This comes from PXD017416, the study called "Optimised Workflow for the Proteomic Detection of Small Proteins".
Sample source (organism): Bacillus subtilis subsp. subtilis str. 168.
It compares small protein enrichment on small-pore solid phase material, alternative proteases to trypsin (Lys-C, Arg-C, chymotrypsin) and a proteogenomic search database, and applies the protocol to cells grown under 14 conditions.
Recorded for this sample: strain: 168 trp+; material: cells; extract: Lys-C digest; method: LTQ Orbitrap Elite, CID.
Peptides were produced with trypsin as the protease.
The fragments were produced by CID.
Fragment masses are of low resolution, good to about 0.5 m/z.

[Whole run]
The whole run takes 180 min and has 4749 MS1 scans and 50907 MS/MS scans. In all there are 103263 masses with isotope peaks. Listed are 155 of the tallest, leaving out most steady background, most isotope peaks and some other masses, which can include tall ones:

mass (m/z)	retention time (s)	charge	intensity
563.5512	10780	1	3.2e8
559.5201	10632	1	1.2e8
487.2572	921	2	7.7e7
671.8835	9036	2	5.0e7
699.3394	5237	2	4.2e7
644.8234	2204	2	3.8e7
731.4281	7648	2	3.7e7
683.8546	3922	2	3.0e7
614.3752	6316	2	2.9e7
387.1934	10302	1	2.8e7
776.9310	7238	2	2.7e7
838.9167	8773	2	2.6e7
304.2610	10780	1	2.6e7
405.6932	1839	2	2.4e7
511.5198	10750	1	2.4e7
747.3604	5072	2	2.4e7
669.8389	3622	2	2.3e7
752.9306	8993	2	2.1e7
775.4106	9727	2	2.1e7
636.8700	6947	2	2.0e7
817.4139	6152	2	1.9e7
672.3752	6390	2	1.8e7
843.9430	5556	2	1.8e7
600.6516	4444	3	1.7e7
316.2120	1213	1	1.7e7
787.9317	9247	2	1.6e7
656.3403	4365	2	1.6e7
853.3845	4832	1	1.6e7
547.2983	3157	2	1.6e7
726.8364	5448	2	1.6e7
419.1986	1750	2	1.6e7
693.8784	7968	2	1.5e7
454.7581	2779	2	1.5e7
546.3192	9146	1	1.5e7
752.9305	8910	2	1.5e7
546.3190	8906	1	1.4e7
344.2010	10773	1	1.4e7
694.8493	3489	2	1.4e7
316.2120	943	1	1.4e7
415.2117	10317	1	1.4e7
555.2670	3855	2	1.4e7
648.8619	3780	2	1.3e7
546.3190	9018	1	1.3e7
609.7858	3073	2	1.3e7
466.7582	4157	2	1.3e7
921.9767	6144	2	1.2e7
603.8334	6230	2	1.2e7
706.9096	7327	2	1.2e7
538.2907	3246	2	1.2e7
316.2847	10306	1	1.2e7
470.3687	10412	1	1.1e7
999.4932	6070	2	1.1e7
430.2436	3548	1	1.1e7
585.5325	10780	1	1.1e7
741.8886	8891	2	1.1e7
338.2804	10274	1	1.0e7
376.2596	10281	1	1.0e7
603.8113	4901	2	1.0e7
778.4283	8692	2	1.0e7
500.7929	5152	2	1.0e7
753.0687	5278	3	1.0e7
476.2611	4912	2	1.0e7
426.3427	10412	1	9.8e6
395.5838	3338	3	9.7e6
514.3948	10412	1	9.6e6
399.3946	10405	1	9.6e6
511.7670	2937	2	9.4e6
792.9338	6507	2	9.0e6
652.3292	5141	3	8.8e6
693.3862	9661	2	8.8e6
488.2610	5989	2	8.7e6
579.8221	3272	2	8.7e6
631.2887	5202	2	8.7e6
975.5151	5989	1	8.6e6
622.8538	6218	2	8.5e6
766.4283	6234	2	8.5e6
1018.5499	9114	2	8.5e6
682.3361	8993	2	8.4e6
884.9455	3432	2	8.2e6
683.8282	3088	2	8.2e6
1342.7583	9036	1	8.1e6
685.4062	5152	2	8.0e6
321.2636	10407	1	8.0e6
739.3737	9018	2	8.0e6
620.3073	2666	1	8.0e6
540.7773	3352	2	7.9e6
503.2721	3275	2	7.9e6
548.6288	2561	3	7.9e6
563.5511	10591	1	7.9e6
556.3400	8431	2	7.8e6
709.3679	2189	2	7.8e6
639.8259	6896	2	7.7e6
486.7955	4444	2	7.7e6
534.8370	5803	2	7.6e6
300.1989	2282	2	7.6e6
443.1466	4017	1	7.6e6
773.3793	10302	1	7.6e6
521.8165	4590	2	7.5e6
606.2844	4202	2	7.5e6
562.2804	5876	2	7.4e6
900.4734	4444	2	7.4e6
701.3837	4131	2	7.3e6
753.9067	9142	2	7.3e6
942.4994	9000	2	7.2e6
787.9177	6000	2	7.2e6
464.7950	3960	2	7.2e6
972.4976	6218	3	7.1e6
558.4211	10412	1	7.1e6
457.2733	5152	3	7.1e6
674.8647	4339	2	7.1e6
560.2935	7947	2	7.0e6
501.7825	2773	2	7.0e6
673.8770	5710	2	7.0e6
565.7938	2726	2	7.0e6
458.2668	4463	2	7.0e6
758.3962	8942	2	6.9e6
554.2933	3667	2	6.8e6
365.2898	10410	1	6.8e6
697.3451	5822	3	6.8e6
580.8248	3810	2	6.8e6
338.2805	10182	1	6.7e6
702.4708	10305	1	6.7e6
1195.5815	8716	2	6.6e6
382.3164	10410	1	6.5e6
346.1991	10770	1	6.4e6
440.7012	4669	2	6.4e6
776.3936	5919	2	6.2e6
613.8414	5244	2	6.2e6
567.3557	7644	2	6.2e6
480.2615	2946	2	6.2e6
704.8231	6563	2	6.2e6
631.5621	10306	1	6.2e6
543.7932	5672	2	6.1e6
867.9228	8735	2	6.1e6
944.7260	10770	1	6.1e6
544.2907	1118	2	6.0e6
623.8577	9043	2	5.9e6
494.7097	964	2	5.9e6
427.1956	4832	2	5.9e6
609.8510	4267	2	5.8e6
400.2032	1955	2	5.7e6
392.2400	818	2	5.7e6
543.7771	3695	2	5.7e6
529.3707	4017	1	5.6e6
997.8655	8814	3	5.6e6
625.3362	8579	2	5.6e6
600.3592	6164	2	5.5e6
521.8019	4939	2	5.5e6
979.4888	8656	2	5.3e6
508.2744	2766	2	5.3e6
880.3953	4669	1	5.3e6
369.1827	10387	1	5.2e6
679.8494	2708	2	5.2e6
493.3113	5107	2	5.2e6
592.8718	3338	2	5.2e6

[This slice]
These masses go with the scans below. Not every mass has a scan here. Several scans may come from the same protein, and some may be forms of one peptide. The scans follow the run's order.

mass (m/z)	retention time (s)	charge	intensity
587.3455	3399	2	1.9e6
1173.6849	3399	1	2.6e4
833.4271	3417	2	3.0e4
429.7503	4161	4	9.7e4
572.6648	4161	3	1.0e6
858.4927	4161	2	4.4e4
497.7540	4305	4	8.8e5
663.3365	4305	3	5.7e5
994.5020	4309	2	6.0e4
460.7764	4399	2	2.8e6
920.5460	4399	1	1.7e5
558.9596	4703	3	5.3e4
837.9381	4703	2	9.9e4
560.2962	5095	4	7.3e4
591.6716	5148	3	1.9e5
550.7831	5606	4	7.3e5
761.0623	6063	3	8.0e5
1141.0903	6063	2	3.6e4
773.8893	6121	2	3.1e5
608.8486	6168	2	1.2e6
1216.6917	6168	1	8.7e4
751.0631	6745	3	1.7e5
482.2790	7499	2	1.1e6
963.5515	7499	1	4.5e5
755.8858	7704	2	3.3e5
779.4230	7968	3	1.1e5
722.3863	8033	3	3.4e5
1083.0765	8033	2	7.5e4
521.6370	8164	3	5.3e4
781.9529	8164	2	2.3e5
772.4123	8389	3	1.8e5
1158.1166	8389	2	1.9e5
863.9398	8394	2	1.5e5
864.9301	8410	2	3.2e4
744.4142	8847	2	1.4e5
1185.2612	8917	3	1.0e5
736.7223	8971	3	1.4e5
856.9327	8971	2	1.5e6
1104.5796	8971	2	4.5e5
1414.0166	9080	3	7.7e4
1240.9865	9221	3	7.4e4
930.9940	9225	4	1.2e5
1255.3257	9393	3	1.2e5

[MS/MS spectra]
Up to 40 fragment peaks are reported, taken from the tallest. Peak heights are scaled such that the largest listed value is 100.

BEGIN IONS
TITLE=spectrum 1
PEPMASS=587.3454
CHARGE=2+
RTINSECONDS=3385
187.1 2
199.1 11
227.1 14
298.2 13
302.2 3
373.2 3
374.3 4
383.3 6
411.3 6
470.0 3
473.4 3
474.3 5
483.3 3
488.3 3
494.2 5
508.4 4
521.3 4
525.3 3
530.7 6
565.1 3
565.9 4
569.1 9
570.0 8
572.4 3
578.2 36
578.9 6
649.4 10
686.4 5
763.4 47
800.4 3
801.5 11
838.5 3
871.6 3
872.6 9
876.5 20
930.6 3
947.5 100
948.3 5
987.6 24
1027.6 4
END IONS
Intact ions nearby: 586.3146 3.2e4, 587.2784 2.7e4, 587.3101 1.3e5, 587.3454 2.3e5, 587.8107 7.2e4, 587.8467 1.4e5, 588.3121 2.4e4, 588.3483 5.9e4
Interpreted peaks:
| m/z | ion |
|---|---|
| 521.3 | y5 |
| 649.4 | y7 |
| 763.4 | y8 |
| 876.5 | y9 |
| 947.5 | y10 |
| 474.3 | y10^2 |
| 227.1 | b2 |
| 298.2 | b3 |
| 411.3 | b4 |
| 525.3 | b5 |
| 1027.6 | b11 |
| 373.2 | y8-H2O^2 |
| 930.6 | y10-NH3 |
| 508.4 | b5-NH3 |
| 199.1 | a2 |
| 383.3 | a4 |
Leading candidate: IIAINAGSSSLK (0.99)
Protein: Acetate kinase (ackA, P37877)

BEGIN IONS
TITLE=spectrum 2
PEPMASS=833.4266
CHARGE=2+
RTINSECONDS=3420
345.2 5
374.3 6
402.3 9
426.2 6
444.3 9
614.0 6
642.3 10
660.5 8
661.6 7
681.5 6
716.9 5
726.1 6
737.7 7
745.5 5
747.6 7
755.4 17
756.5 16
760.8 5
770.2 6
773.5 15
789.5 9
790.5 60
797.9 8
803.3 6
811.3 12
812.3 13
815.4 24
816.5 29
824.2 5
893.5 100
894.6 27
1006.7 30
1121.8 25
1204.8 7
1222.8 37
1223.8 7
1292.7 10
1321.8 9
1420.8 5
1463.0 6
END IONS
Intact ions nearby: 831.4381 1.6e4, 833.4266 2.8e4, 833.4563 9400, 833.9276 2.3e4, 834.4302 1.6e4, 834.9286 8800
Interpreted peaks: no ion series assigned
Leading candidate: no peptide assigned

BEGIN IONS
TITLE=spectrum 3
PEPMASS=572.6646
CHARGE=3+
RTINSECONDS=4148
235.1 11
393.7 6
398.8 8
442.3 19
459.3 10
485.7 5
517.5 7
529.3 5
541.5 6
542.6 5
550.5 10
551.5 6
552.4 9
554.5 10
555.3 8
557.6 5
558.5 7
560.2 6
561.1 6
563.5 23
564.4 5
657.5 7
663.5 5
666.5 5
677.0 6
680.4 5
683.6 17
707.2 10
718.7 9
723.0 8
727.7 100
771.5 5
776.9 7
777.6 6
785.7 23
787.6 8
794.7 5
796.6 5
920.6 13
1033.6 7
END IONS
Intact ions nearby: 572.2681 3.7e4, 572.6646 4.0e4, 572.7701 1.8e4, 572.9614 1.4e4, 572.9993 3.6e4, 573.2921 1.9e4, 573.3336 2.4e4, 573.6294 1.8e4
Interpreted peaks:
| m/z | ion |
|---|---|
| 683.6 | y6 |
| 796.6 | y7 |
| 398.8 | y7^2 |
| 677.0 | y12^2 |
| 727.7 | y13^2 |
| 920.6 | b8 |
| 1033.6 | b9 |
| 517.5 | b9^2 |
| 680.4 | b12^2 |
| 785.7 | b14^2 |
| 552.4 | y5-H2O |
| 666.5 | y6-NH3 |
| 718.7 | y13-H2O^2 |
Leading candidate: YVTERAAELLGRPLK (0.99)
Protein: Acetate kinase (ackA, P37877)

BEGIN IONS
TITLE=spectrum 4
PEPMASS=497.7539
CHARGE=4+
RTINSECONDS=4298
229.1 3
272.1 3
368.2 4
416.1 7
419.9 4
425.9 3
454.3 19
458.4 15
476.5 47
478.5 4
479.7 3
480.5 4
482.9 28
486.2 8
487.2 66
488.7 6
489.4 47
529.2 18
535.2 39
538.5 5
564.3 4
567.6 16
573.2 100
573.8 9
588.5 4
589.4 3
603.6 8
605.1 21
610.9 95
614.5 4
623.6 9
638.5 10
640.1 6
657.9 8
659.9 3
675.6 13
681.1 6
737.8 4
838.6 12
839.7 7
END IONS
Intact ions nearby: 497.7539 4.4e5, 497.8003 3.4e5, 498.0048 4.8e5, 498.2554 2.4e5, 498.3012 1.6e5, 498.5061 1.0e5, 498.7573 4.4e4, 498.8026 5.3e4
Interpreted peaks:
| m/z | ion |
|---|---|
| 538.5 | y10^2 |
| 681.1 | y13^2 |
| 454.3 | y13^3 |
| 535.2 | y15^3 |
| 573.2 | y16^3 |
| 610.9 | y17^3 |
| 272.1 | b2 |
| 368.2 | b3-H2O |
| 486.2 | b9^2 or y14-H2O^3 |
| 529.2 | y10-H2O^2 or y15-H2O^3 |
| 623.6 | y12^2 or b11-H2O^2 |
Leading candidate: [Carbamyl]-DLNEIDGIGHRVVHGGEK (0.25)
Protein: Acetate kinase (ackA, P37877), if the peptide is right

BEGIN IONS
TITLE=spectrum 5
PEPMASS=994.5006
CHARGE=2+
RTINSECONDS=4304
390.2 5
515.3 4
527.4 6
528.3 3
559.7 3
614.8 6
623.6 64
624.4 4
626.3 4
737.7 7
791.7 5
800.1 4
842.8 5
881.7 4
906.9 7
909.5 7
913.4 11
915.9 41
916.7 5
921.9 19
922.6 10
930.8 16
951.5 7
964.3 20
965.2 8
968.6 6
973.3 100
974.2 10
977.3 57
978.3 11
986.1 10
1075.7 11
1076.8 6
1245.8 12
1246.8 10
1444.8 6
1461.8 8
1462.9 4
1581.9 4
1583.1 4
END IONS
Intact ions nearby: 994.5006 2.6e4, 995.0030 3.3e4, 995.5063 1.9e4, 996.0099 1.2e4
Interpreted peaks:
| m/z | ion |
|---|---|
| 390.2 | y4 |
| 527.4 | y5 |
| 626.3 | y6 |
| 881.7 | y8 |
| 1075.7 | y10 |
| 1245.8 | y12 |
| 623.6 | y12^2 |
| 737.7 | y14^2 |
| 915.9 | y17^2 |
| 515.3 | b4 |
| 913.4 | b8 |
| 1461.8 | b13 |
| 921.9 | b17^2 |
| 1444.8 | b13-NH3 |
| 1581.9 | b14-NH3 |
| 1076.8 | y10 isotope |
| 1246.8 | y12 isotope |
| 1462.9 | b13 isotope |
| 1583.1 | b14-NH3 isotope |
Leading candidate: [Carbamyl]-DLNEIDGIGHRVVHGGEK (0.85)
Protein: Acetate kinase (ackA, P37877)

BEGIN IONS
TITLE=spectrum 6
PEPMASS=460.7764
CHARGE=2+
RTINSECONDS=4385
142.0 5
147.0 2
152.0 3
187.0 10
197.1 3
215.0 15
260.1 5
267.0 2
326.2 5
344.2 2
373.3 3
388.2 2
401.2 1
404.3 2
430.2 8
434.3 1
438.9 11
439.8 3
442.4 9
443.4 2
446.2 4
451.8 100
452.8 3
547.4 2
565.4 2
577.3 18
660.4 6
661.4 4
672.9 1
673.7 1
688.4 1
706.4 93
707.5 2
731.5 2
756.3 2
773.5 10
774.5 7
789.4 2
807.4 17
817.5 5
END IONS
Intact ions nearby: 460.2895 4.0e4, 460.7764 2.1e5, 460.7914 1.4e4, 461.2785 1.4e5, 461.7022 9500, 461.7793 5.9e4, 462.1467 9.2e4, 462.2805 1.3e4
Interpreted peaks:
| m/z | ion |
|---|---|
| 260.1 | y2 |
| 373.3 | y3 |
| 430.2 | y4 |
| 577.3 | y5 |
| 706.4 | y6 |
| 807.4 | y7 |
| 404.3 | y7^2 |
| 215.0 | b2 |
| 344.2 | b3 |
| 774.5 | b7 |
| 688.4 | y6-H2O |
| 789.4 | y7-H2O |
| 197.1 | b2-H2O |
| 326.2 | b3-H2O |
| 187.0 | a2 |
| 451.8 | parent-H2O^2 |
| 707.5 | y6 isotope |
Leading candidate: LTEFGIIK (0.99)
Protein: Acetate kinase (ackA, P37877)

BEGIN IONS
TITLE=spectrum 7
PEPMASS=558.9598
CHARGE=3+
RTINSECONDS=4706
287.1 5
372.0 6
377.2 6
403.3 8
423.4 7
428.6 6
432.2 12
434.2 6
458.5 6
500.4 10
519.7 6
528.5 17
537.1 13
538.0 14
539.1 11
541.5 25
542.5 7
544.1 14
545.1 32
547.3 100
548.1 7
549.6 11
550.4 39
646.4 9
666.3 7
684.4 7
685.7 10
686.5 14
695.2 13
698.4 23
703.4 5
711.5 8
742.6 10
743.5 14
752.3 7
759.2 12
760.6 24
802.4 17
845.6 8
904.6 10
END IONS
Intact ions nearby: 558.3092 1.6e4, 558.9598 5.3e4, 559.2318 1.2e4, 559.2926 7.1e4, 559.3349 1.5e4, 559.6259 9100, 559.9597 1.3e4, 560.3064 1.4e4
Interpreted peaks:
| m/z | ion |
|---|---|
| 432.2 | y3 |
| 646.4 | y5 |
| 760.6 | y6 |
| 695.2 | y12^2 |
| 759.2 | y13^2 |
| 287.1 | b3 |
| 703.4 | b7 |
| 802.4 | b8 |
Leading candidate: TGQTADEVLNTLNK[Carbamyl]K (0.85)
Protein: Acetate kinase (ackA, P37877)

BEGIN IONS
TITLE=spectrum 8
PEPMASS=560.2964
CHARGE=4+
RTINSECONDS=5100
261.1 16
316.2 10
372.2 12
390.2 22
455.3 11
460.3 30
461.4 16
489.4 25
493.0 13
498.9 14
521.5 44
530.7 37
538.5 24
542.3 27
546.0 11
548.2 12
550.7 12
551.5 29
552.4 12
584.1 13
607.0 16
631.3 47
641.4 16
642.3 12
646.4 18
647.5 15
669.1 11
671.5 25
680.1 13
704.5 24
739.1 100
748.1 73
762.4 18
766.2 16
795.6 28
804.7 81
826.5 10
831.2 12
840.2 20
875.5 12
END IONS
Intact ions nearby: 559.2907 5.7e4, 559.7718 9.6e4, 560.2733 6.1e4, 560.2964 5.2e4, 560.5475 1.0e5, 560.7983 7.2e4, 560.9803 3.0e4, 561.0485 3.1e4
Interpreted peaks:
| m/z | ion |
|---|---|
| 261.1 | y3 |
| 390.2 | y4 |
| 489.4 | y5 |
| 631.3 | y7 |
| 316.2 | y7^2 |
| 669.1 | b12^2 |
| 704.5 | b13^2 |
| 748.1 | b14^2 |
| 804.7 | b15^2 |
| 840.2 | b16^2 |
| 875.5 | b17^2 |
| 372.2 | y4-H2O |
| 542.3 | y6-H2O |
| 739.1 | b14-H2O^2 |
| 795.6 | b15-H2O^2 |
Leading candidate: DLRLISC[Carbamidomethyl]HLGNGASIAAVEGGK (0.90)
Protein: Acetate kinase (ackA, P37877)

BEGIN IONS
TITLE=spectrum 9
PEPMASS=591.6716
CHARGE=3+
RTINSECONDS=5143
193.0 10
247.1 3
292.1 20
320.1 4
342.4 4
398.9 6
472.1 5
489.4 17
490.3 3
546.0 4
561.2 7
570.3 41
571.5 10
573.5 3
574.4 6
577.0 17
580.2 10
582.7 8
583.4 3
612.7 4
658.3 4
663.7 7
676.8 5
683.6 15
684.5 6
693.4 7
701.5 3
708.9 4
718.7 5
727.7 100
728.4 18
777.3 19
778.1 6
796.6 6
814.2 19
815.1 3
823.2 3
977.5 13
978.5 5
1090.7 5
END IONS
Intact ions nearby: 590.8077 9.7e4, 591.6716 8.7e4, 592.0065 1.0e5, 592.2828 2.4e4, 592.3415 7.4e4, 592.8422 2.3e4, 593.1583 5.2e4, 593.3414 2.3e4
Relative to scan 3, this peptide measures about 57.02 Da heavier. The peaks in common include scan 3's y6, y7, y7^2 and y13^2. Shifted by that mass, divided by the ion's charge: scan 3's b8 to 977.5, b9^2 to 546.0, b12^2 to 708.9, b14^2 to 814.2.
Interpreted peaks:
| m/z | ion |
|---|---|
| 570.3 | y5 |
| 683.6 | y6 |
| 342.4 | y6^2 |
| 796.6 | y7 |
| 398.9 | y7^2 |
| 727.7 | y13^2 |
| 320.1 | b2 |
| 977.5 | b8 |
| 489.4 | b8^2 |
| 546.0 | b9^2 |
| 708.9 | b12^2 |
| 814.2 | b14^2 |
| 193.0 | a1 |
| 292.1 | a2 |
| 777.3 | y14^2 or b6 |
| 571.5 | y5 isotope |
| 684.5 | y6 isotope |
| 978.5 | b8 isotope |
Leading candidate: [Carbamidomethyl]-YVTERAAELLGRPLK (0.70)
Protein: Acetate kinase (ackA, P37877), if the peptide is right

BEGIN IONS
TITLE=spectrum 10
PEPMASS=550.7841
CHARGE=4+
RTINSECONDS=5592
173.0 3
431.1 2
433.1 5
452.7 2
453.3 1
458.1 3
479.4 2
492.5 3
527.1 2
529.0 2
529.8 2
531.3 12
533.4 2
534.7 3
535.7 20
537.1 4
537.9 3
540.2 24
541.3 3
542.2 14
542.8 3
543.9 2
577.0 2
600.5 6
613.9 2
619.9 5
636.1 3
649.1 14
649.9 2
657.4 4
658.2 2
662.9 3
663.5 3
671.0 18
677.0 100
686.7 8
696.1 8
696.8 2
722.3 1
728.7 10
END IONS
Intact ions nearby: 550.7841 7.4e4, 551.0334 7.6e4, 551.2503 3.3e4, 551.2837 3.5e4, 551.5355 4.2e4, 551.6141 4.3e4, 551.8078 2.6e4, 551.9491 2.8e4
Interpreted peaks:
| m/z | ion |
|---|---|
| 479.4 | y8^2 |
| 600.5 | y10^2 |
| 636.1 | y11^2 |
| 686.7 | y12^2 |
| 677.0 | y18^3 |
| 173.0 | b1 |
Leading candidate: [Carbamyl]-EGNERAETALEVFASRIHK (0.70)
Protein: Acetate kinase (ackA, P37877), if the peptide is right

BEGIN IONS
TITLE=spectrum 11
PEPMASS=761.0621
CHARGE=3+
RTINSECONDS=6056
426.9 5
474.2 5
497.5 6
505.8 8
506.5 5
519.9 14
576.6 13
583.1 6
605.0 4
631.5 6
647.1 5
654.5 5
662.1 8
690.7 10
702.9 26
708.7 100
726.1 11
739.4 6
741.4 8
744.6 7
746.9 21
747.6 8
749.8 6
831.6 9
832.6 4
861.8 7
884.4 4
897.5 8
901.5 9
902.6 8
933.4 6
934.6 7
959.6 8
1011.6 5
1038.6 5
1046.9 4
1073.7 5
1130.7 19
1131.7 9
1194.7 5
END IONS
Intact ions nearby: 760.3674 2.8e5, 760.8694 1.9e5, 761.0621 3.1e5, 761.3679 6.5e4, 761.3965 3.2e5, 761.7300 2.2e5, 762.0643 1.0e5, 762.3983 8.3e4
Against scan 8, the neutral mass is about 43.01 Da heavier. The peaks in common include scan 8's y7. Moved by the same mass, divided by the ion's charge: that scan's b12^2 to 690.7, b13^2 to 726.1, b16^2 to 861.8.
Interpreted peaks:
| m/z | ion |
|---|---|
| 631.5 | y7 |
| 744.6 | y8 |
| 831.6 | y9 |
| 959.6 | y11 |
| 1073.7 | y12 |
| 1130.7 | y13 |
| 708.7 | y21^3 |
| 654.5 | b5 |
| 741.4 | b6 |
| 901.5 | b7 |
| 1038.6 | b8 |
| 519.9 | b8^2 |
| 576.6 | b9^2 |
| 605.0 | b10^2 |
| 662.1 | b11^2 |
| 690.7 | b12^2 |
| 726.1 | b13^2 |
| 861.8 | b16^2 |
| 832.6 | y9 isotope |
| 1131.7 | y13 isotope |
Leading candidate: [Carbamyl]-DLRLISC[Carbamidomethyl]HLGNGASIAAVEGGK (0.80)
Protein: Acetate kinase (ackA, P37877), if the peptide is right

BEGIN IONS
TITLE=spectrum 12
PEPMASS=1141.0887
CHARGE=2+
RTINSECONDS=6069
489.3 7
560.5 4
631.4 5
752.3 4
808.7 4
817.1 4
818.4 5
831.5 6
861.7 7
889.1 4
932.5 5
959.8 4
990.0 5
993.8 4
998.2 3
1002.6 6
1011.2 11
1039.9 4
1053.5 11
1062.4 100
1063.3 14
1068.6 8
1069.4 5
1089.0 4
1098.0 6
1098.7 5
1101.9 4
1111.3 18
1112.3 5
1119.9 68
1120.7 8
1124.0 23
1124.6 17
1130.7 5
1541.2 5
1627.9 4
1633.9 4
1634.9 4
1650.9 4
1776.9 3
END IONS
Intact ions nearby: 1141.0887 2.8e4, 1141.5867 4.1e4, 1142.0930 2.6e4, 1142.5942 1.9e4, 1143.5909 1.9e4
Interpreted peaks:
| m/z | ion |
|---|---|
| 489.3 | y5 |
| 560.5 | y6 |
| 631.4 | y7 |
| 831.5 | y9 |
| 1130.7 | y13 |
| 1627.9 | y17 |
| 1062.4 | y21^2 |
| 1650.9 | b15 |
| 1011.2 | b19^2 |
| 1633.9 | b15-NH3 |
| 1053.5 | y21-H2O^2 or y21-NH3^2 |
| 1634.9 | b15-NH3 isotope |
Leading candidate: [Carbamyl]-DLRLISC[Carbamidomethyl]HLGNGASIAAVEGGK (0.80)
Protein: Acetate kinase (ackA, P37877), if the peptide is right

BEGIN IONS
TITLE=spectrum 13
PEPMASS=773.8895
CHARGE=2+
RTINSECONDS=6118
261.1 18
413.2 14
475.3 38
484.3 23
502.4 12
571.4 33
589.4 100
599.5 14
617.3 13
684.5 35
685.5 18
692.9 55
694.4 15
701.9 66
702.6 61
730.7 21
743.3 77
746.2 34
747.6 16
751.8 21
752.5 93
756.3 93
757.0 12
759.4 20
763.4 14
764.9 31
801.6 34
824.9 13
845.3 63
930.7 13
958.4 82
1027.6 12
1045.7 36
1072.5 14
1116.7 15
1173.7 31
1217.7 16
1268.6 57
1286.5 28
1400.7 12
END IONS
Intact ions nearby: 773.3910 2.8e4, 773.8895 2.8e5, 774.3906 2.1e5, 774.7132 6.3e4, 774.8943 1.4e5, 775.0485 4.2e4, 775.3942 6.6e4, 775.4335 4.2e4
Interpreted peaks:
| m/z | ion |
|---|---|
| 261.1 | y2 |
| 475.3 | y4 |
| 589.4 | y5 |
| 702.6 | y6 |
| 801.6 | y7 |
| 930.7 | y8 |
| 1045.7 | y9 |
| 1116.7 | y10 |
| 1217.7 | y11 |
| 701.9 | y13^2 |
| 502.4 | b5 |
| 617.3 | b6 |
| 746.2 | b7 |
| 845.3 | b8 |
| 958.4 | b9 |
| 1072.5 | b10 |
| 1173.7 | b11 |
| 1286.5 | b12 |
| 1400.7 | b13 |
| 1027.6 | y9-H2O |
| 413.2 | b4-H2O |
| 484.3 | b5-H2O |
| 1268.6 | b12-H2O |
| 764.9 | parent-H2O^2 |
Leading candidate: [Carbamyl]-TGQTADEVLNTLNK (0.90)
Protein: Acetate kinase (ackA, P37877)

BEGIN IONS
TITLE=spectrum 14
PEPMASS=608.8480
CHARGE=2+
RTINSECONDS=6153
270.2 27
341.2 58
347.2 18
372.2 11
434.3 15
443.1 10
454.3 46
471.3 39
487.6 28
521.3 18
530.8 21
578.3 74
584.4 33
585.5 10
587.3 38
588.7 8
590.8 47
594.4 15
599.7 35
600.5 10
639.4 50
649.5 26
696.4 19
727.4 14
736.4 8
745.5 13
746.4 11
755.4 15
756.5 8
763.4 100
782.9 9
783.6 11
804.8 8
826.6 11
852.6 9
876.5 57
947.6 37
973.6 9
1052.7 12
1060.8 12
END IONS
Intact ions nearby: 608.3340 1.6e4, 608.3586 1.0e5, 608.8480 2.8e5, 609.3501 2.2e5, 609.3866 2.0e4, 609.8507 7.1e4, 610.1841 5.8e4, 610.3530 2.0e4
Compared with scan 1, the neutral mass is about 43.01 Da heavier. Recurring here: scan 1's y5, y7, y8, y9 and y10. Moved by the same mass: scan 1's b2 to 270.2, b3 to 341.2, b4 to 454.3.
Interpreted peaks:
| m/z | ion |
|---|---|
| 347.2 | y3 |
| 434.3 | y4 |
| 521.3 | y5 |
| 578.3 | y6 |
| 649.5 | y7 |
| 763.4 | y8 |
| 876.5 | y9 |
| 947.6 | y10 |
| 1060.8 | y11 |
| 530.8 | y11^2 |
| 270.2 | b2 |
| 341.2 | b3 |
| 454.3 | b4 |
| 639.4 | b6 |
| 696.4 | b7 |
| 783.6 | b8 |
| 745.5 | y8-H2O |
| 1052.7 | b11-H2O |
| 755.4 | a8 |
| 599.7 | parent-H2O^2 |
Leading candidate: [Carbamyl]-IIAINAGSSSLK (0.90)
Protein: Acetate kinase (ackA, P37877)

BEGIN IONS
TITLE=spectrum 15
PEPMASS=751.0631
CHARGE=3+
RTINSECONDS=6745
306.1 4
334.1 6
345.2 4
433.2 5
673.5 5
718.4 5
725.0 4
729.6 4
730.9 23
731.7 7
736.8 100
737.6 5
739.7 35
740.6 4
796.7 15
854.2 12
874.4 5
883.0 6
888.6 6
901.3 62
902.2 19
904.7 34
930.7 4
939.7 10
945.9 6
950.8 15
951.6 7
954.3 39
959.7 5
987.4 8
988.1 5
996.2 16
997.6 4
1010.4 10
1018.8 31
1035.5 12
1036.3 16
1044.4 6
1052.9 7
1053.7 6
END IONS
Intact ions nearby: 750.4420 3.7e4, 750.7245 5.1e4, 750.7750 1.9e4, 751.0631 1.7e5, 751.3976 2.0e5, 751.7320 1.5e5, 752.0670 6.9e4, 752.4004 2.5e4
Interpreted peaks:
| m/z | ion |
|---|---|
| 888.6 | y7 |
| 959.7 | y8 |
| 739.7 | y13^2 |
| 796.7 | y14^2 |
| 854.2 | y15^2 |
| 904.7 | y16^2 |
| 954.3 | y17^2 |
| 1018.8 | y18^2 |
| 345.2 | b3 |
| 883.0 | b16^2 |
| 939.7 | b17^2 |
| 996.2 | b18^2 |
| 730.9 | y13-H2O^2 |
| 987.4 | b18-H2O^2 or b18-NH3^2 |
Leading candidate: NTEVTDIPDHAVAVK[Carbamyl]MLLNK (0.70)
Protein: Acetate kinase (ackA, P37877), if the peptide is right

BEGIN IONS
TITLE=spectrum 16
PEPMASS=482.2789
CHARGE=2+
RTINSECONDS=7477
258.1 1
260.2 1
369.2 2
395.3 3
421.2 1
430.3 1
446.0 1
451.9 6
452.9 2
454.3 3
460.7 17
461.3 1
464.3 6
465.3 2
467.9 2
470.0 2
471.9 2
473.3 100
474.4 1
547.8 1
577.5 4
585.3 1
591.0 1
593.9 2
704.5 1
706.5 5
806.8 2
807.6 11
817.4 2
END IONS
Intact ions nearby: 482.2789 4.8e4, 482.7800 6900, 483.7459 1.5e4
Compared with scan 6, the neutral mass is about 43.00 Da heavier. Shared peaks include scan 6's y5, y6 and y7. Moved by the same mass: that scan's b7 to 817.4.
Interpreted peaks:
| m/z | ion |
|---|---|
| 577.5 | y5 |
| 706.5 | y6 |
| 807.6 | y7 |
| 817.4 | b7 |
| 395.3 | y7-H2O^2 |
| 369.2 | b3-H2O |
| 473.3 | parent-H2O^2 |
Leading candidate: [Carbamyl]-LTEFGIIK (0.90)
Protein: Acetate kinase (ackA, P37877)

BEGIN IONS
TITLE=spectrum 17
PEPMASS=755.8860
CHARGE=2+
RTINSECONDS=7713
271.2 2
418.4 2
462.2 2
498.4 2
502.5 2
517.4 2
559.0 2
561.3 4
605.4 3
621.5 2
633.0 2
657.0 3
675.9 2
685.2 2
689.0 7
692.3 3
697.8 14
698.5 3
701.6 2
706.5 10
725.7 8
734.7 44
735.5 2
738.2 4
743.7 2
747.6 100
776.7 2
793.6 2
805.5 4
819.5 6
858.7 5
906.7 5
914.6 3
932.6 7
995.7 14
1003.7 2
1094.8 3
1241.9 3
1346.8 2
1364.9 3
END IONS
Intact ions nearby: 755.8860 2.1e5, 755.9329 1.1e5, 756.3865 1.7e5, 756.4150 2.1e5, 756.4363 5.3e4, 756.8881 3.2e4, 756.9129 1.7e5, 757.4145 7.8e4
Interpreted peaks:
| m/z | ion |
|---|---|
| 605.4 | y5 |
| 706.5 | y6 |
| 819.5 | y7 |
| 932.6 | y8 |
| 692.3 | b6 |
| 805.5 | b7 |
| 906.7 | b8 |
| 1364.9 | b12 |
| 914.6 | y8-H2O |
| 462.2 | b4-H2O |
| 561.3 | b5-H2O |
| 1003.7 | b9-H2O |
| 1346.8 | b12-H2O |
Leading candidate: [Carbamyl]-FSDSVLLTDETIK (0.40)
Protein: Acetate kinase (ackA, P37877), if the peptide is right

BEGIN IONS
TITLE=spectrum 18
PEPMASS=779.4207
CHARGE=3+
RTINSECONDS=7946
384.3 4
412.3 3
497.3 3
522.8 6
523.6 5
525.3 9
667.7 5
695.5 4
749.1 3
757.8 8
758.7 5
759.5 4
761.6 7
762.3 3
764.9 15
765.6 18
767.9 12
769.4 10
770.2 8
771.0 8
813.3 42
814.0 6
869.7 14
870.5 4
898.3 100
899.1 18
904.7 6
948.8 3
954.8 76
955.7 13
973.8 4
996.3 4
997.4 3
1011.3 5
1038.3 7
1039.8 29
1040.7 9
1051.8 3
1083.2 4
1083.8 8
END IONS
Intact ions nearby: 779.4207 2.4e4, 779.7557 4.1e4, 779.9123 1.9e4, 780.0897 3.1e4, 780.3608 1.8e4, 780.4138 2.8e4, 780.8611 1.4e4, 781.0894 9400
Interpreted peaks:
| m/z | ion |
|---|---|
| 522.8 | y9^2 |
| 769.4 | y14^2 |
| 813.3 | y15^2 |
| 869.7 | y16^2 |
| 898.3 | y17^2 |
| 954.8 | y18^2 |
| 1011.3 | y19^2 |
| 1039.8 | y20^2 |
| 1083.2 | y21^2 |
| 525.3 | b5-NH3 |
Leading candidate: K[Carbamyl]SGLLGISGFSSDLRDIVEATK (0.20); alternatively [Carbamyl]-KSGLLGISGFSSDLRDIVEATK (0.20)
The doubt is over which residue is modified.
Protein: Acetate kinase (ackA, P37877), if the peptide is right

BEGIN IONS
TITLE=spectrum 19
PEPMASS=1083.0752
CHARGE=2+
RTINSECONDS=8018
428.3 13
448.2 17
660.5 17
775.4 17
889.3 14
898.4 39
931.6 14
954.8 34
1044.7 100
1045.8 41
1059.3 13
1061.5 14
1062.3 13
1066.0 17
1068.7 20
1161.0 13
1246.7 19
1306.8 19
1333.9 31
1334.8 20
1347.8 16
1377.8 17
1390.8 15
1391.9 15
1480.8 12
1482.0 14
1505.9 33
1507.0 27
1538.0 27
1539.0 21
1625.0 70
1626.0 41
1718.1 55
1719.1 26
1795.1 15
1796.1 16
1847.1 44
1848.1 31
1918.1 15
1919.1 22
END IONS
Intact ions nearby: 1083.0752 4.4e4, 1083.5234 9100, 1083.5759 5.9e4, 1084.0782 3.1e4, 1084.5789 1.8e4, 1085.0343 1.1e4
Interpreted peaks:
| m/z | ion |
|---|---|
| 448.2 | y4 |
| 660.5 | y6 |
| 775.4 | y7 |
| 931.6 | y8 |
| 1044.7 | y9 |
| 1246.7 | y11 |
| 1333.9 | y12 |
| 1480.8 | y13 |
| 1538.0 | y14 |
| 1625.0 | y15 |
| 1795.1 | y17 |
| 898.4 | y17^2 |
| 954.8 | y18^2 |
| 428.3 | b5 |
| 1390.8 | b14 |
| 1505.9 | b15 |
| 1718.1 | b17 |
| 1847.1 | b18 |
| 1918.1 | b19 |
| 889.3 | y17-H2O^2 |
| 1045.8 | y9 isotope |
| 1334.8 | y12 isotope |
| 1391.9 | b14 isotope |
| 1482.0 | y13 isotope |
| 1507.0 | b15 isotope |
| 1539.0 | y14 isotope |
| 1626.0 | y15 isotope |
| 1719.1 | b17 isotope |
| 1796.1 | y17 isotope |
| 1848.1 | b18 isotope |
| 1919.1 | b19 isotope |
Leading candidate: SGLLGISGFSSDLRDIVEATK (0.99)
Protein: Acetate kinase (ackA, P37877)

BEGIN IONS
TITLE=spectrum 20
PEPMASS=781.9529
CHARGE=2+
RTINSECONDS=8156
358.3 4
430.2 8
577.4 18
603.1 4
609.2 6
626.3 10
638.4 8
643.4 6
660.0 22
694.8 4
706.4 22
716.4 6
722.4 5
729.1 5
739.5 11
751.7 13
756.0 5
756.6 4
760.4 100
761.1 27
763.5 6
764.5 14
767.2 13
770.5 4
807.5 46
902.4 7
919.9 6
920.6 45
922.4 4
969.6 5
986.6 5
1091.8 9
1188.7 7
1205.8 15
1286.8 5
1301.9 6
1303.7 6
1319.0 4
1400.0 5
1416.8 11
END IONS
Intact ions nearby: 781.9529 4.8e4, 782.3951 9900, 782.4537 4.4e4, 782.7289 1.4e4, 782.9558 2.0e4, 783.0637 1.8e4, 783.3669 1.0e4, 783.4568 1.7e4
Relative to scan 16, the neutral mass is about 599.35 Da heavier. Recurring here: scan 16's y5, y6 and y7. Shifted by that mass: that scan's b7 to 1416.8 (b12 here).
Interpreted peaks:
| m/z | ion |
|---|---|
| 430.2 | y4 |
| 577.4 | y5 |
| 706.4 | y6 |
| 807.5 | y7 |
| 920.6 | y8 |
| 1091.8 | y9 |
| 1205.8 | y10 |
| 660.0 | y11^2 |
| 716.4 | y12^2 |
| 358.3 | b3 |
| 643.4 | b5 |
| 756.6 | b6 |
| 986.6 | b8 |
| 1303.7 | b11 |
| 1416.8 | b12 |
| 1188.7 | y10-NH3 |
| 1301.9 | y11-NH3 |
| 626.3 | b5-NH3 |
| 739.5 | b6-NH3 |
| 969.6 | b8-NH3 |
| 1286.8 | b11-NH3 |
Leading candidate: MLLNK[Carbamyl]LTEFGIIK (0.90)
Protein: Acetate kinase (ackA, P37877)

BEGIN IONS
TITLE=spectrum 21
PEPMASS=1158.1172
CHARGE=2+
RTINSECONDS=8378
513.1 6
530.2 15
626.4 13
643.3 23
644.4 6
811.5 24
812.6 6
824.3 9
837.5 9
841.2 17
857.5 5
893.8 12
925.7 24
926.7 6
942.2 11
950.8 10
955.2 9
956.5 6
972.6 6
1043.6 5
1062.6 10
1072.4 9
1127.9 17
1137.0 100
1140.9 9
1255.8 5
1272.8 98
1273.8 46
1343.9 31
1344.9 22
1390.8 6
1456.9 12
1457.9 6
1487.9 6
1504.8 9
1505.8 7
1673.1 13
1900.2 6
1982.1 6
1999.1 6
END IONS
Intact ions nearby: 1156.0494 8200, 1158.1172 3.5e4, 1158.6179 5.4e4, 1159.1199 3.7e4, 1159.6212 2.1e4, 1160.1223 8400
Interpreted peaks:
| m/z | ion |
|---|---|
| 811.5 | y8 |
| 925.7 | y9 |
| 1062.6 | y10 |
| 1272.8 | y12 |
| 1343.9 | y13 |
| 1456.9 | y14 |
| 1673.1 | y16 |
| 1072.4 | y20^2 |
| 530.2 | b4 |
| 643.3 | b5 |
| 972.6 | b8 |
| 1043.6 | b9 |
| 1390.8 | b12 |
| 1504.8 | b13 |
| 1900.2 | b17 |
| 1999.1 | b18 |
| 626.4 | y6-NH3 |
| 1255.8 | y12-NH3 |
| 1487.9 | b13-NH3 |
| 1982.1 | b18-NH3 |
| 893.8 | y17^2 or b16^2 |
| 942.2 | y18-H2O^2 or b17-NH3^2 |
| 950.8 | b17^2 or y18^2 |
| 644.4 | b5 isotope |
| 812.6 | y8 isotope |
| 926.7 | y9 isotope |
| 1273.8 | y12 isotope |
| 1344.9 | y13 isotope |
| 1457.9 | y14 isotope |
| 1505.8 | b13 isotope |
Leading candidate: [Carbamyl]-EIEDISELAPLHNPANIVGIK (0.85)
Protein: Acetate kinase (ackA, P37877)

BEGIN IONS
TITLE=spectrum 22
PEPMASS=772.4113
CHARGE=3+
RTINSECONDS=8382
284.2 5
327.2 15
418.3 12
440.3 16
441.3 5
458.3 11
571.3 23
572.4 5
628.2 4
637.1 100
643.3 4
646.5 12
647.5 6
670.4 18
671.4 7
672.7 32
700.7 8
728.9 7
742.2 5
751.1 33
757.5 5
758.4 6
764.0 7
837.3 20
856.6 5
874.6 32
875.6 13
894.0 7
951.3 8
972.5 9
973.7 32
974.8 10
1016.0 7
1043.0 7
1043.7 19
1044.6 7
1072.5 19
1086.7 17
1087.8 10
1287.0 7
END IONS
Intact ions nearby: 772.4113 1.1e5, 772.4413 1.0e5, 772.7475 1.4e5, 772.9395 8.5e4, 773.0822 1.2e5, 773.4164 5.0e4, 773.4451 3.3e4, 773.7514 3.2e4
Interpreted peaks:
| m/z | ion |
|---|---|
| 637.1 | y12^2 |
| 672.7 | y13^2 |
| 728.9 | y14^2 |
| 951.3 | y18^2 |
| 1016.0 | y19^2 |
| 1072.5 | y20^2 |
| 972.5 | b8 |
| 1043.7 | b9 |
| 837.3 | y16^2 or b15^2 |
| 1044.6 | b9 isotope |
Leading candidate: [Carbamyl]-EIEDISELAPLHNPANIVGIK (0.35)
Protein: Acetate kinase (ackA, P37877), if the peptide is right

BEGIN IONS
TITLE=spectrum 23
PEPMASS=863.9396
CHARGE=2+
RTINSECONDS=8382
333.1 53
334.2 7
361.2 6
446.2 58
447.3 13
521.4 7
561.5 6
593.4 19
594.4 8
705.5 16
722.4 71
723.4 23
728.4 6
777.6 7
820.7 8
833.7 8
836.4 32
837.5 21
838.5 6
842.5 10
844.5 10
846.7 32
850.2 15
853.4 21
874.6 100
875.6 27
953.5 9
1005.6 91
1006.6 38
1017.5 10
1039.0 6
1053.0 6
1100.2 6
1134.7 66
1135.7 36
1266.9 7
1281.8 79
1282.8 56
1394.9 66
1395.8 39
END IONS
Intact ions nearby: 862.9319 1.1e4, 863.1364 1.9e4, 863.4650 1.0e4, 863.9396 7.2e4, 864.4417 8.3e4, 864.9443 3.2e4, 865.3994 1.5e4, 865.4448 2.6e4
Interpreted peaks:
| m/z | ion |
|---|---|
| 361.2 | y3 |
| 561.5 | y5 |
| 777.6 | y7 |
| 874.6 | y8 |
| 1005.6 | y9 |
| 1134.7 | y10 |
| 1281.8 | y11 |
| 1394.9 | y12 |
| 333.1 | b2 |
| 446.2 | b3 |
| 593.4 | b4 |
| 722.4 | b5 |
| 853.4 | b6 |
| 705.5 | b5-NH3 |
| 836.4 | b6-NH3 |
| 447.3 | b3 isotope |
| 594.4 | b4 isotope |
| 723.4 | b5 isotope |
| 837.5 | b6-NH3 isotope |
| 875.6 | y8 isotope |
| 1006.6 | y9 isotope |
| 1135.7 | y10 isotope |
| 1282.8 | y11 isotope |
| 1395.8 | y12 isotope |
Leading candidate: [Carbamidomethyl]-FQLFEMPSETVLTK (0.60)
Protein: Acetate kinase (ackA, P37877), if the peptide is right

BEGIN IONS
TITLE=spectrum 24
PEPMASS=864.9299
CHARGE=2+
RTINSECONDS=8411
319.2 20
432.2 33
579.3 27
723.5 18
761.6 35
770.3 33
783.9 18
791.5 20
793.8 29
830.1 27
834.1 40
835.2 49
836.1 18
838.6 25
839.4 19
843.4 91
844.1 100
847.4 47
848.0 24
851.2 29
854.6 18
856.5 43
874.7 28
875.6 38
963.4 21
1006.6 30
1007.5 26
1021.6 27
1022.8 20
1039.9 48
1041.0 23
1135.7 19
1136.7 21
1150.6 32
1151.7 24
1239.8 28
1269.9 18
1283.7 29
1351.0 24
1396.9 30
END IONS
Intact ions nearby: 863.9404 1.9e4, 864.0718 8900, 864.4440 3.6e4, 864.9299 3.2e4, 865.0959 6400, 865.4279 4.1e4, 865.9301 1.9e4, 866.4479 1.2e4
Interpreted peaks:
| m/z | ion |
|---|---|
| 874.7 | y8 |
| 1021.6 | y9 |
| 1150.6 | y10 |
| 770.3 | y13^2 |
| 319.2 | b2 |
| 432.2 | b3 |
| 579.3 | b4 |
| 1269.9 | b10 |
| 838.6 | b6-NH3 |
| 1022.8 | y9 isotope |
| 1151.7 | y10 isotope |
Leading candidate: [Carbamyl]-FQLFEM[Oxidation]PSETVLTK (0.85)
Protein: Acetate kinase (ackA, P37877)

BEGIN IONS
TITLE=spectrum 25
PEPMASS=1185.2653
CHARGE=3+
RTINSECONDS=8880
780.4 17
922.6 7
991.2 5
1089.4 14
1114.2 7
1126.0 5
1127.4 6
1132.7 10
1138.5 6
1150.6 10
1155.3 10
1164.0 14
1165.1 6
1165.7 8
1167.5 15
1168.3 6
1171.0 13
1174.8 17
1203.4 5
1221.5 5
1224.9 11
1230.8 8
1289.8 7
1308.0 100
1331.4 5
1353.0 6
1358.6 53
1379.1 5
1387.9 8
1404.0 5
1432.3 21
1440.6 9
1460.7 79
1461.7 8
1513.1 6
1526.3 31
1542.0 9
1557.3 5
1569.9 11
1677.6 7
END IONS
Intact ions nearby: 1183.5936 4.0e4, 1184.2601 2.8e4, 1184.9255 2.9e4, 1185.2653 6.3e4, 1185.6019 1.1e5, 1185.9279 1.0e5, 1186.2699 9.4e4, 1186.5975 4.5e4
Interpreted peaks:
| m/z | ion |
|---|---|
| 780.4 | y6 |
| 1174.8 | y10 |
| 1289.8 | y11 |
| 1089.4 | y20^2 |
| 1167.5 | y22^2 |
| 1308.0 | y25^2 |
| 1358.6 | y26^2 |
| 1460.7 | y28^2 |
| 1677.6 | y32^2 |
| 1150.6 | b11 |
| 1221.5 | b12 |
| 991.2 | b20^2 |
| 1331.4 | b27^2 |
| 1387.9 | b28^2 |
| 922.6 | b9-H2O |
Leading candidate: SIDTSMGFTPLAGVAMGTRSGNIDPALIPYIMEK (0.90)
Protein: Acetate kinase (ackA, P37877)

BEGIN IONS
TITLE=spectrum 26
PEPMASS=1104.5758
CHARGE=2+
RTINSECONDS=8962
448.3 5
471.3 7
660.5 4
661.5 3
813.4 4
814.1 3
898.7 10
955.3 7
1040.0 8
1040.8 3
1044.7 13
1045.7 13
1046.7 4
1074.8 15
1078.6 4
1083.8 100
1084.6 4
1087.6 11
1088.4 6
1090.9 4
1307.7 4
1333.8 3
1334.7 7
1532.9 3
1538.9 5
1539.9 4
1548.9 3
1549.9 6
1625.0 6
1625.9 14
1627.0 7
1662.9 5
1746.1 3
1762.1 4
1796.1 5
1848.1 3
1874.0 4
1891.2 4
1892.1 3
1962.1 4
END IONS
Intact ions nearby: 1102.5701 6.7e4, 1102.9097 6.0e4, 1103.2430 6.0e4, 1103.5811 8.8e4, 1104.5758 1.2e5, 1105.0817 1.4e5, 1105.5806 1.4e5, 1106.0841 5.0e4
Interpreted peaks:
| m/z | ion |
|---|---|
| 448.3 | y4 |
| 660.5 | y6 |
| 1044.7 | y9 |
| 1333.8 | y12 |
| 1625.0 | y15 |
| 471.3 | b5 |
| 1548.9 | b15 |
| 1891.2 | y18-NH3 |
| 1892.1 | y18-NH3 isotope |
Leading candidate: [Carbamyl]-SGLLGISGFSSDLRDIVEATK (0.35)
Protein: Acetate kinase (ackA, P37877), if the peptide is right

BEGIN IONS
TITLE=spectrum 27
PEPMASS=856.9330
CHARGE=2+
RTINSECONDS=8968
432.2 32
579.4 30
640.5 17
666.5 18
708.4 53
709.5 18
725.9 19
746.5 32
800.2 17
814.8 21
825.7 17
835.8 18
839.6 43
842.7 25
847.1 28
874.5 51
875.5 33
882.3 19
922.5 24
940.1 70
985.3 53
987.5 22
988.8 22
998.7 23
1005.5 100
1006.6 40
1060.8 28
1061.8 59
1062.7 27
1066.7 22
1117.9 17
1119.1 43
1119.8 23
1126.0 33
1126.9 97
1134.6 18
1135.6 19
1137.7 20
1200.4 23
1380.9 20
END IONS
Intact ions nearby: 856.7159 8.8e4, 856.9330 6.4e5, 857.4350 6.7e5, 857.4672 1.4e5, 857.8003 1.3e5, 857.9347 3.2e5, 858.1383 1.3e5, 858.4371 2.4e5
Interpreted peaks:
| m/z | ion |
|---|---|
| 874.5 | y8 |
| 1005.5 | y9 |
| 1134.6 | y10 |
| 432.2 | b3 |
| 579.4 | b4 |
| 708.4 | b5 |
| 839.6 | b6 |
| 987.5 | y9-H2O |
| 709.5 | b5 isotope |
| 875.5 | y8 isotope |
| 1006.6 | y9 isotope |
Leading candidate: [Carbamyl]-FQLFEMPSETVLTK (0.40)
Protein: Acetate kinase (ackA, P37877), if the peptide is right

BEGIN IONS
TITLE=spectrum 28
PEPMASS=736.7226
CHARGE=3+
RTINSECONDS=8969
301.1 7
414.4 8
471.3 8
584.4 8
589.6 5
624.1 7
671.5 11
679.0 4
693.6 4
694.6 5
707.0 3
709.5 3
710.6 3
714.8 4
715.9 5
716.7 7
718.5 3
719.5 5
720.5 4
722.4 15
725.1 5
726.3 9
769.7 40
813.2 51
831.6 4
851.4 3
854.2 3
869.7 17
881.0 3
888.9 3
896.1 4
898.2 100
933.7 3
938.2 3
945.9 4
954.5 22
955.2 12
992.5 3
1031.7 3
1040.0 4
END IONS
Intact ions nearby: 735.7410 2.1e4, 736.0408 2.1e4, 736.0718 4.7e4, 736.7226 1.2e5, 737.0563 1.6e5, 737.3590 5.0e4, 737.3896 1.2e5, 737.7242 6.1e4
Relative to scan 19, this peptide measures about 43.01 Da heavier. Shared peaks include that scan's y17^2 and y18^2. Shifted by that mass: scan 19's b5 to 471.3.
Interpreted peaks:
| m/z | ion |
|---|---|
| 624.1 | y11^2 |
| 769.7 | y14^2 |
| 813.2 | y15^2 |
| 869.7 | y16^2 |
| 898.2 | y17^2 |
| 954.5 | y18^2 |
| 414.4 | b4 |
| 471.3 | b5 |
| 584.4 | b6 |
| 671.5 | b7 |
| 831.6 | b16^2 |
| 881.0 | b17^2 |
Leading candidate: [Carbamyl]-SGLLGISGFSSDLRDIVEATK (0.85)
Protein: Acetate kinase (ackA, P37877)

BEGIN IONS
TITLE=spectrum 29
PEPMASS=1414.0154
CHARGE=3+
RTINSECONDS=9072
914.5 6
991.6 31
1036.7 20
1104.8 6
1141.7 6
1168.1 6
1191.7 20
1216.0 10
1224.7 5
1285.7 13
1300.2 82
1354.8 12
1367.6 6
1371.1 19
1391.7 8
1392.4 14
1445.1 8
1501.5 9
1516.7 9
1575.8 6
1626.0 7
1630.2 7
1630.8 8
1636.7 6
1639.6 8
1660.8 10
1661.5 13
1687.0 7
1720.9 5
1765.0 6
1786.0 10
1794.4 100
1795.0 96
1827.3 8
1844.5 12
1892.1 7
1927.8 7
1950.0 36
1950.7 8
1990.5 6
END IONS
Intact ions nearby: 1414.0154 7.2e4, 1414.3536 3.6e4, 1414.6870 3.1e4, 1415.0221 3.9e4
Interpreted peaks:
| m/z | ion |
|---|---|
| 991.6 | y7 |
| 1104.8 | y8 |
| 1191.7 | y9 |
| 1354.8 | y10 |
| 1630.8 | y12 |
| 1036.7 | y16^2 |
| 1285.7 | y20^2 |
| 1445.1 | y23^2 |
| 1661.5 | y27^2 |
| 1794.4 | y30^2 |
| 1844.5 | y31^2 |
| 1950.0 | y33^2 |
| 1371.1 | y35^3 |
| 1786.0 | y30-H2O^2 |
Leading candidate: EVLPNVPAVAVFDTAFHQ[Deamidated]TMPEQSYLYSLPYEYYEK (0.40); alternatively EVLPNVPAVAVFDTAFHQTMPEQ[Deamidated]SYLYSLPYEYYEK (0.35)
The doubt is over which residue is modified.
Protein: Acetate kinase (ackA, P37877), if the peptide is right

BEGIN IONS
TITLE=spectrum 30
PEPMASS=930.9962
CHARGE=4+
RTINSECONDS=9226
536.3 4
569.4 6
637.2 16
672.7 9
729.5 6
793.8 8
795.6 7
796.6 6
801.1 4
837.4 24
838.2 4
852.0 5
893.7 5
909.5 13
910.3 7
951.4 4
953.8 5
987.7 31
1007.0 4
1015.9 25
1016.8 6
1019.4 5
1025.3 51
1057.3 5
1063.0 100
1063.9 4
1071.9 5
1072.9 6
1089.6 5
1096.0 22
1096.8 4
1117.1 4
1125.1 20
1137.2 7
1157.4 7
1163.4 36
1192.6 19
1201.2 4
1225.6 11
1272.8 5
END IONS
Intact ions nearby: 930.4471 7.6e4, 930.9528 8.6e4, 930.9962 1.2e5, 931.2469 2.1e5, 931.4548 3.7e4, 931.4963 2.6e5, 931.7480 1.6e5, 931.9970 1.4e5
Interpreted peaks:
| m/z | ion |
|---|---|
| 1272.8 | y12 |
| 637.2 | y12^2 |
| 672.7 | y13^2 |
| 793.8 | y15^2 |
| 893.7 | y17^2 |
| 1096.0 | y30^3 |
| 1163.4 | y32^3 |
| 536.3 | b5 |
| 1025.3 | b18^2 |
| 1225.6 | b22^2 |
| 837.4 | y16^2 or b15-H2O^2 |
| 1015.9 | y19^2 or b18-H2O^2 |
Leading candidate: FSDSVLLTDETIKEIEDISELAPLHNPANIVGIK (0.90)
Protein: Acetate kinase (ackA, P37877)

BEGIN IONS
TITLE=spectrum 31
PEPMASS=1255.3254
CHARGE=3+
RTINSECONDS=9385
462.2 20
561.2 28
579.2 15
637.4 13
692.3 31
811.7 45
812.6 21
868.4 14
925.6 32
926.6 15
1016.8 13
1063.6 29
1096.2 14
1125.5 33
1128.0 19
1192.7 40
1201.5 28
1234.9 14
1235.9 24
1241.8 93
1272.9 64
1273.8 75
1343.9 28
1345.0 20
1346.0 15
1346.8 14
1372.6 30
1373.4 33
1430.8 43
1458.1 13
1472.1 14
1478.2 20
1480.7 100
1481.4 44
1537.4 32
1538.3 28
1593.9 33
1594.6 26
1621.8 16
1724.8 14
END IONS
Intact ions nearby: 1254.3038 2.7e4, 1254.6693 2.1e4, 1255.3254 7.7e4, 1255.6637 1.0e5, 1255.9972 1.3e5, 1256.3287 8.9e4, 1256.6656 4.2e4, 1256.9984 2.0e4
Interpreted peaks:
| m/z | ion |
|---|---|
| 811.7 | y8 |
| 925.6 | y9 |
| 1272.9 | y12 |
| 1343.9 | y13 |
| 1372.6 | y25^2 |
| 1480.7 | y27^2 |
| 1593.9 | y29^2 |
| 1621.8 | b14 |
| 868.4 | b15^2 |
| 1724.8 | b31^2 |
| 812.6 | y8 isotope |
| 926.6 | y9 isotope |
| 1345.0 | y13 isotope |
Leading candidate: [Carbamyl]-FSDSVLLTDETIKEIEDISELAPLHNPANIVGIK (0.35)
Protein: Acetate kinase (ackA, P37877), if the peptide is right

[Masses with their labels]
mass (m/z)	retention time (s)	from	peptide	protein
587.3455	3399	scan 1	IIAINAGSSSLK	ackA
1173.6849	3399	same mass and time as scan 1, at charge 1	IIAINAGSSSLK	ackA
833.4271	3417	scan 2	unlabelled	-
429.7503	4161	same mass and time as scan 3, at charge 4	YVTERAAELLGRPLK	ackA
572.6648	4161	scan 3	YVTERAAELLGRPLK	ackA
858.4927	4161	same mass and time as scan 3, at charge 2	YVTERAAELLGRPLK	ackA
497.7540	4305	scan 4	[Carbamyl]-DLNEIDGIGHRVVHGGEK (only a guess)	ackA, if the peptide is right
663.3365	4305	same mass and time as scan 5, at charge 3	[Carbamyl]-DLNEIDGIGHRVVHGGEK	ackA
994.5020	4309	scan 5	[Carbamyl]-DLNEIDGIGHRVVHGGEK	ackA
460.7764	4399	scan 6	LTEFGIIK	ackA
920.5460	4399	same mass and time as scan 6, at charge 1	LTEFGIIK	ackA
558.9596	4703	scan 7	TGQTADEVLNTLNK[Carbamyl]K	ackA
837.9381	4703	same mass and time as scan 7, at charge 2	TGQTADEVLNTLNK[Carbamyl]K	ackA
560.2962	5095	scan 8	DLRLISC[Carbamidomethyl]HLGNGASIAAVEGGK	ackA
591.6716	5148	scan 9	[Carbamidomethyl]-YVTERAAELLGRPLK (uncertain)	ackA, if the peptide is right
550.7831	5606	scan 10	[Carbamyl]-EGNERAETALEVFASRIHK (uncertain)	ackA, if the peptide is right
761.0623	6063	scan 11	[Carbamyl]-DLRLISC[Carbamidomethyl]HLGNGASIAAVEGGK (uncertain)	ackA, if the peptide is right
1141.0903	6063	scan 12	[Carbamyl]-DLRLISC[Carbamidomethyl]HLGNGASIAAVEGGK (uncertain)	ackA, if the peptide is right
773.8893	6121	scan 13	[Carbamyl]-TGQTADEVLNTLNK	ackA
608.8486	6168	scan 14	[Carbamyl]-IIAINAGSSSLK	ackA
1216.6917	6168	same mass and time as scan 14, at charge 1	[Carbamyl]-IIAINAGSSSLK	ackA
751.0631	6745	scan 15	NTEVTDIPDHAVAVK[Carbamyl]MLLNK (uncertain)	ackA, if the peptide is right
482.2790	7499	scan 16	[Carbamyl]-LTEFGIIK	ackA
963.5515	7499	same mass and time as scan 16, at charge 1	[Carbamyl]-LTEFGIIK	ackA
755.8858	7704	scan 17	[Carbamyl]-FSDSVLLTDETIK (only a guess)	ackA, if the peptide is right
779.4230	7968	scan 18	K[Carbamyl]SGLLGISGFSSDLRDIVEATK (only a guess)	ackA, if the peptide is right
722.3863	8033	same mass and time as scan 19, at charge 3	SGLLGISGFSSDLRDIVEATK	ackA
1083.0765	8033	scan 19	SGLLGISGFSSDLRDIVEATK	ackA
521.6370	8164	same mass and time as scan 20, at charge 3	MLLNK[Carbamyl]LTEFGIIK	ackA
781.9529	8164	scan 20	MLLNK[Carbamyl]LTEFGIIK	ackA
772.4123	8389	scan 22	[Carbamyl]-EIEDISELAPLHNPANIVGIK (only a guess)	ackA, if the peptide is right
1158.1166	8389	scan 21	[Carbamyl]-EIEDISELAPLHNPANIVGIK	ackA
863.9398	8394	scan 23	[Carbamidomethyl]-FQLFEMPSETVLTK (uncertain)	ackA, if the peptide is right
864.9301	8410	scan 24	[Carbamyl]-FQLFEM[Oxidation]PSETVLTK	ackA
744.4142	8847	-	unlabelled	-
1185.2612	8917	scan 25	SIDTSMGFTPLAGVAMGTRSGNIDPALIPYIMEK	ackA
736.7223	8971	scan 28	[Carbamyl]-SGLLGISGFSSDLRDIVEATK	ackA
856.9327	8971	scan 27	[Carbamyl]-FQLFEMPSETVLTK (only a guess)	ackA, if the peptide is right
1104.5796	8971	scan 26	[Carbamyl]-SGLLGISGFSSDLRDIVEATK (only a guess)	ackA, if the peptide is right
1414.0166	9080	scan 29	EVLPNVPAVAVFDTAFHQ[Deamidated]TMPEQSYLYSLPYEYYEK (only a guess)	ackA, if the peptide is right
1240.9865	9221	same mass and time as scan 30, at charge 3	FSDSVLLTDETIKEIEDISELAPLHNPANIVGIK	ackA
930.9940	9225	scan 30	FSDSVLLTDETIKEIEDISELAPLHNPANIVGIK	ackA
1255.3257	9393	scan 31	[Carbamyl]-FSDSVLLTDETIKEIEDISELAPLHNPANIVGIK (only a guess)	ackA, if the peptide is right

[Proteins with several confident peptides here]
- Scans 1, 3, 5, 6, 7, 8, 13, 14, 16, 19, 20, 21, 24, 25, 28 and 30: 13 peptides of Acetate kinase (ackA, P37877). These scans cover residues 4-29, 66-130 and 184-290 of its 395 residues. Scans 4, 9, 10, 11, 12, 15, 17, 18, 22, 23, 26, 27, 29 and 31 may belong here too.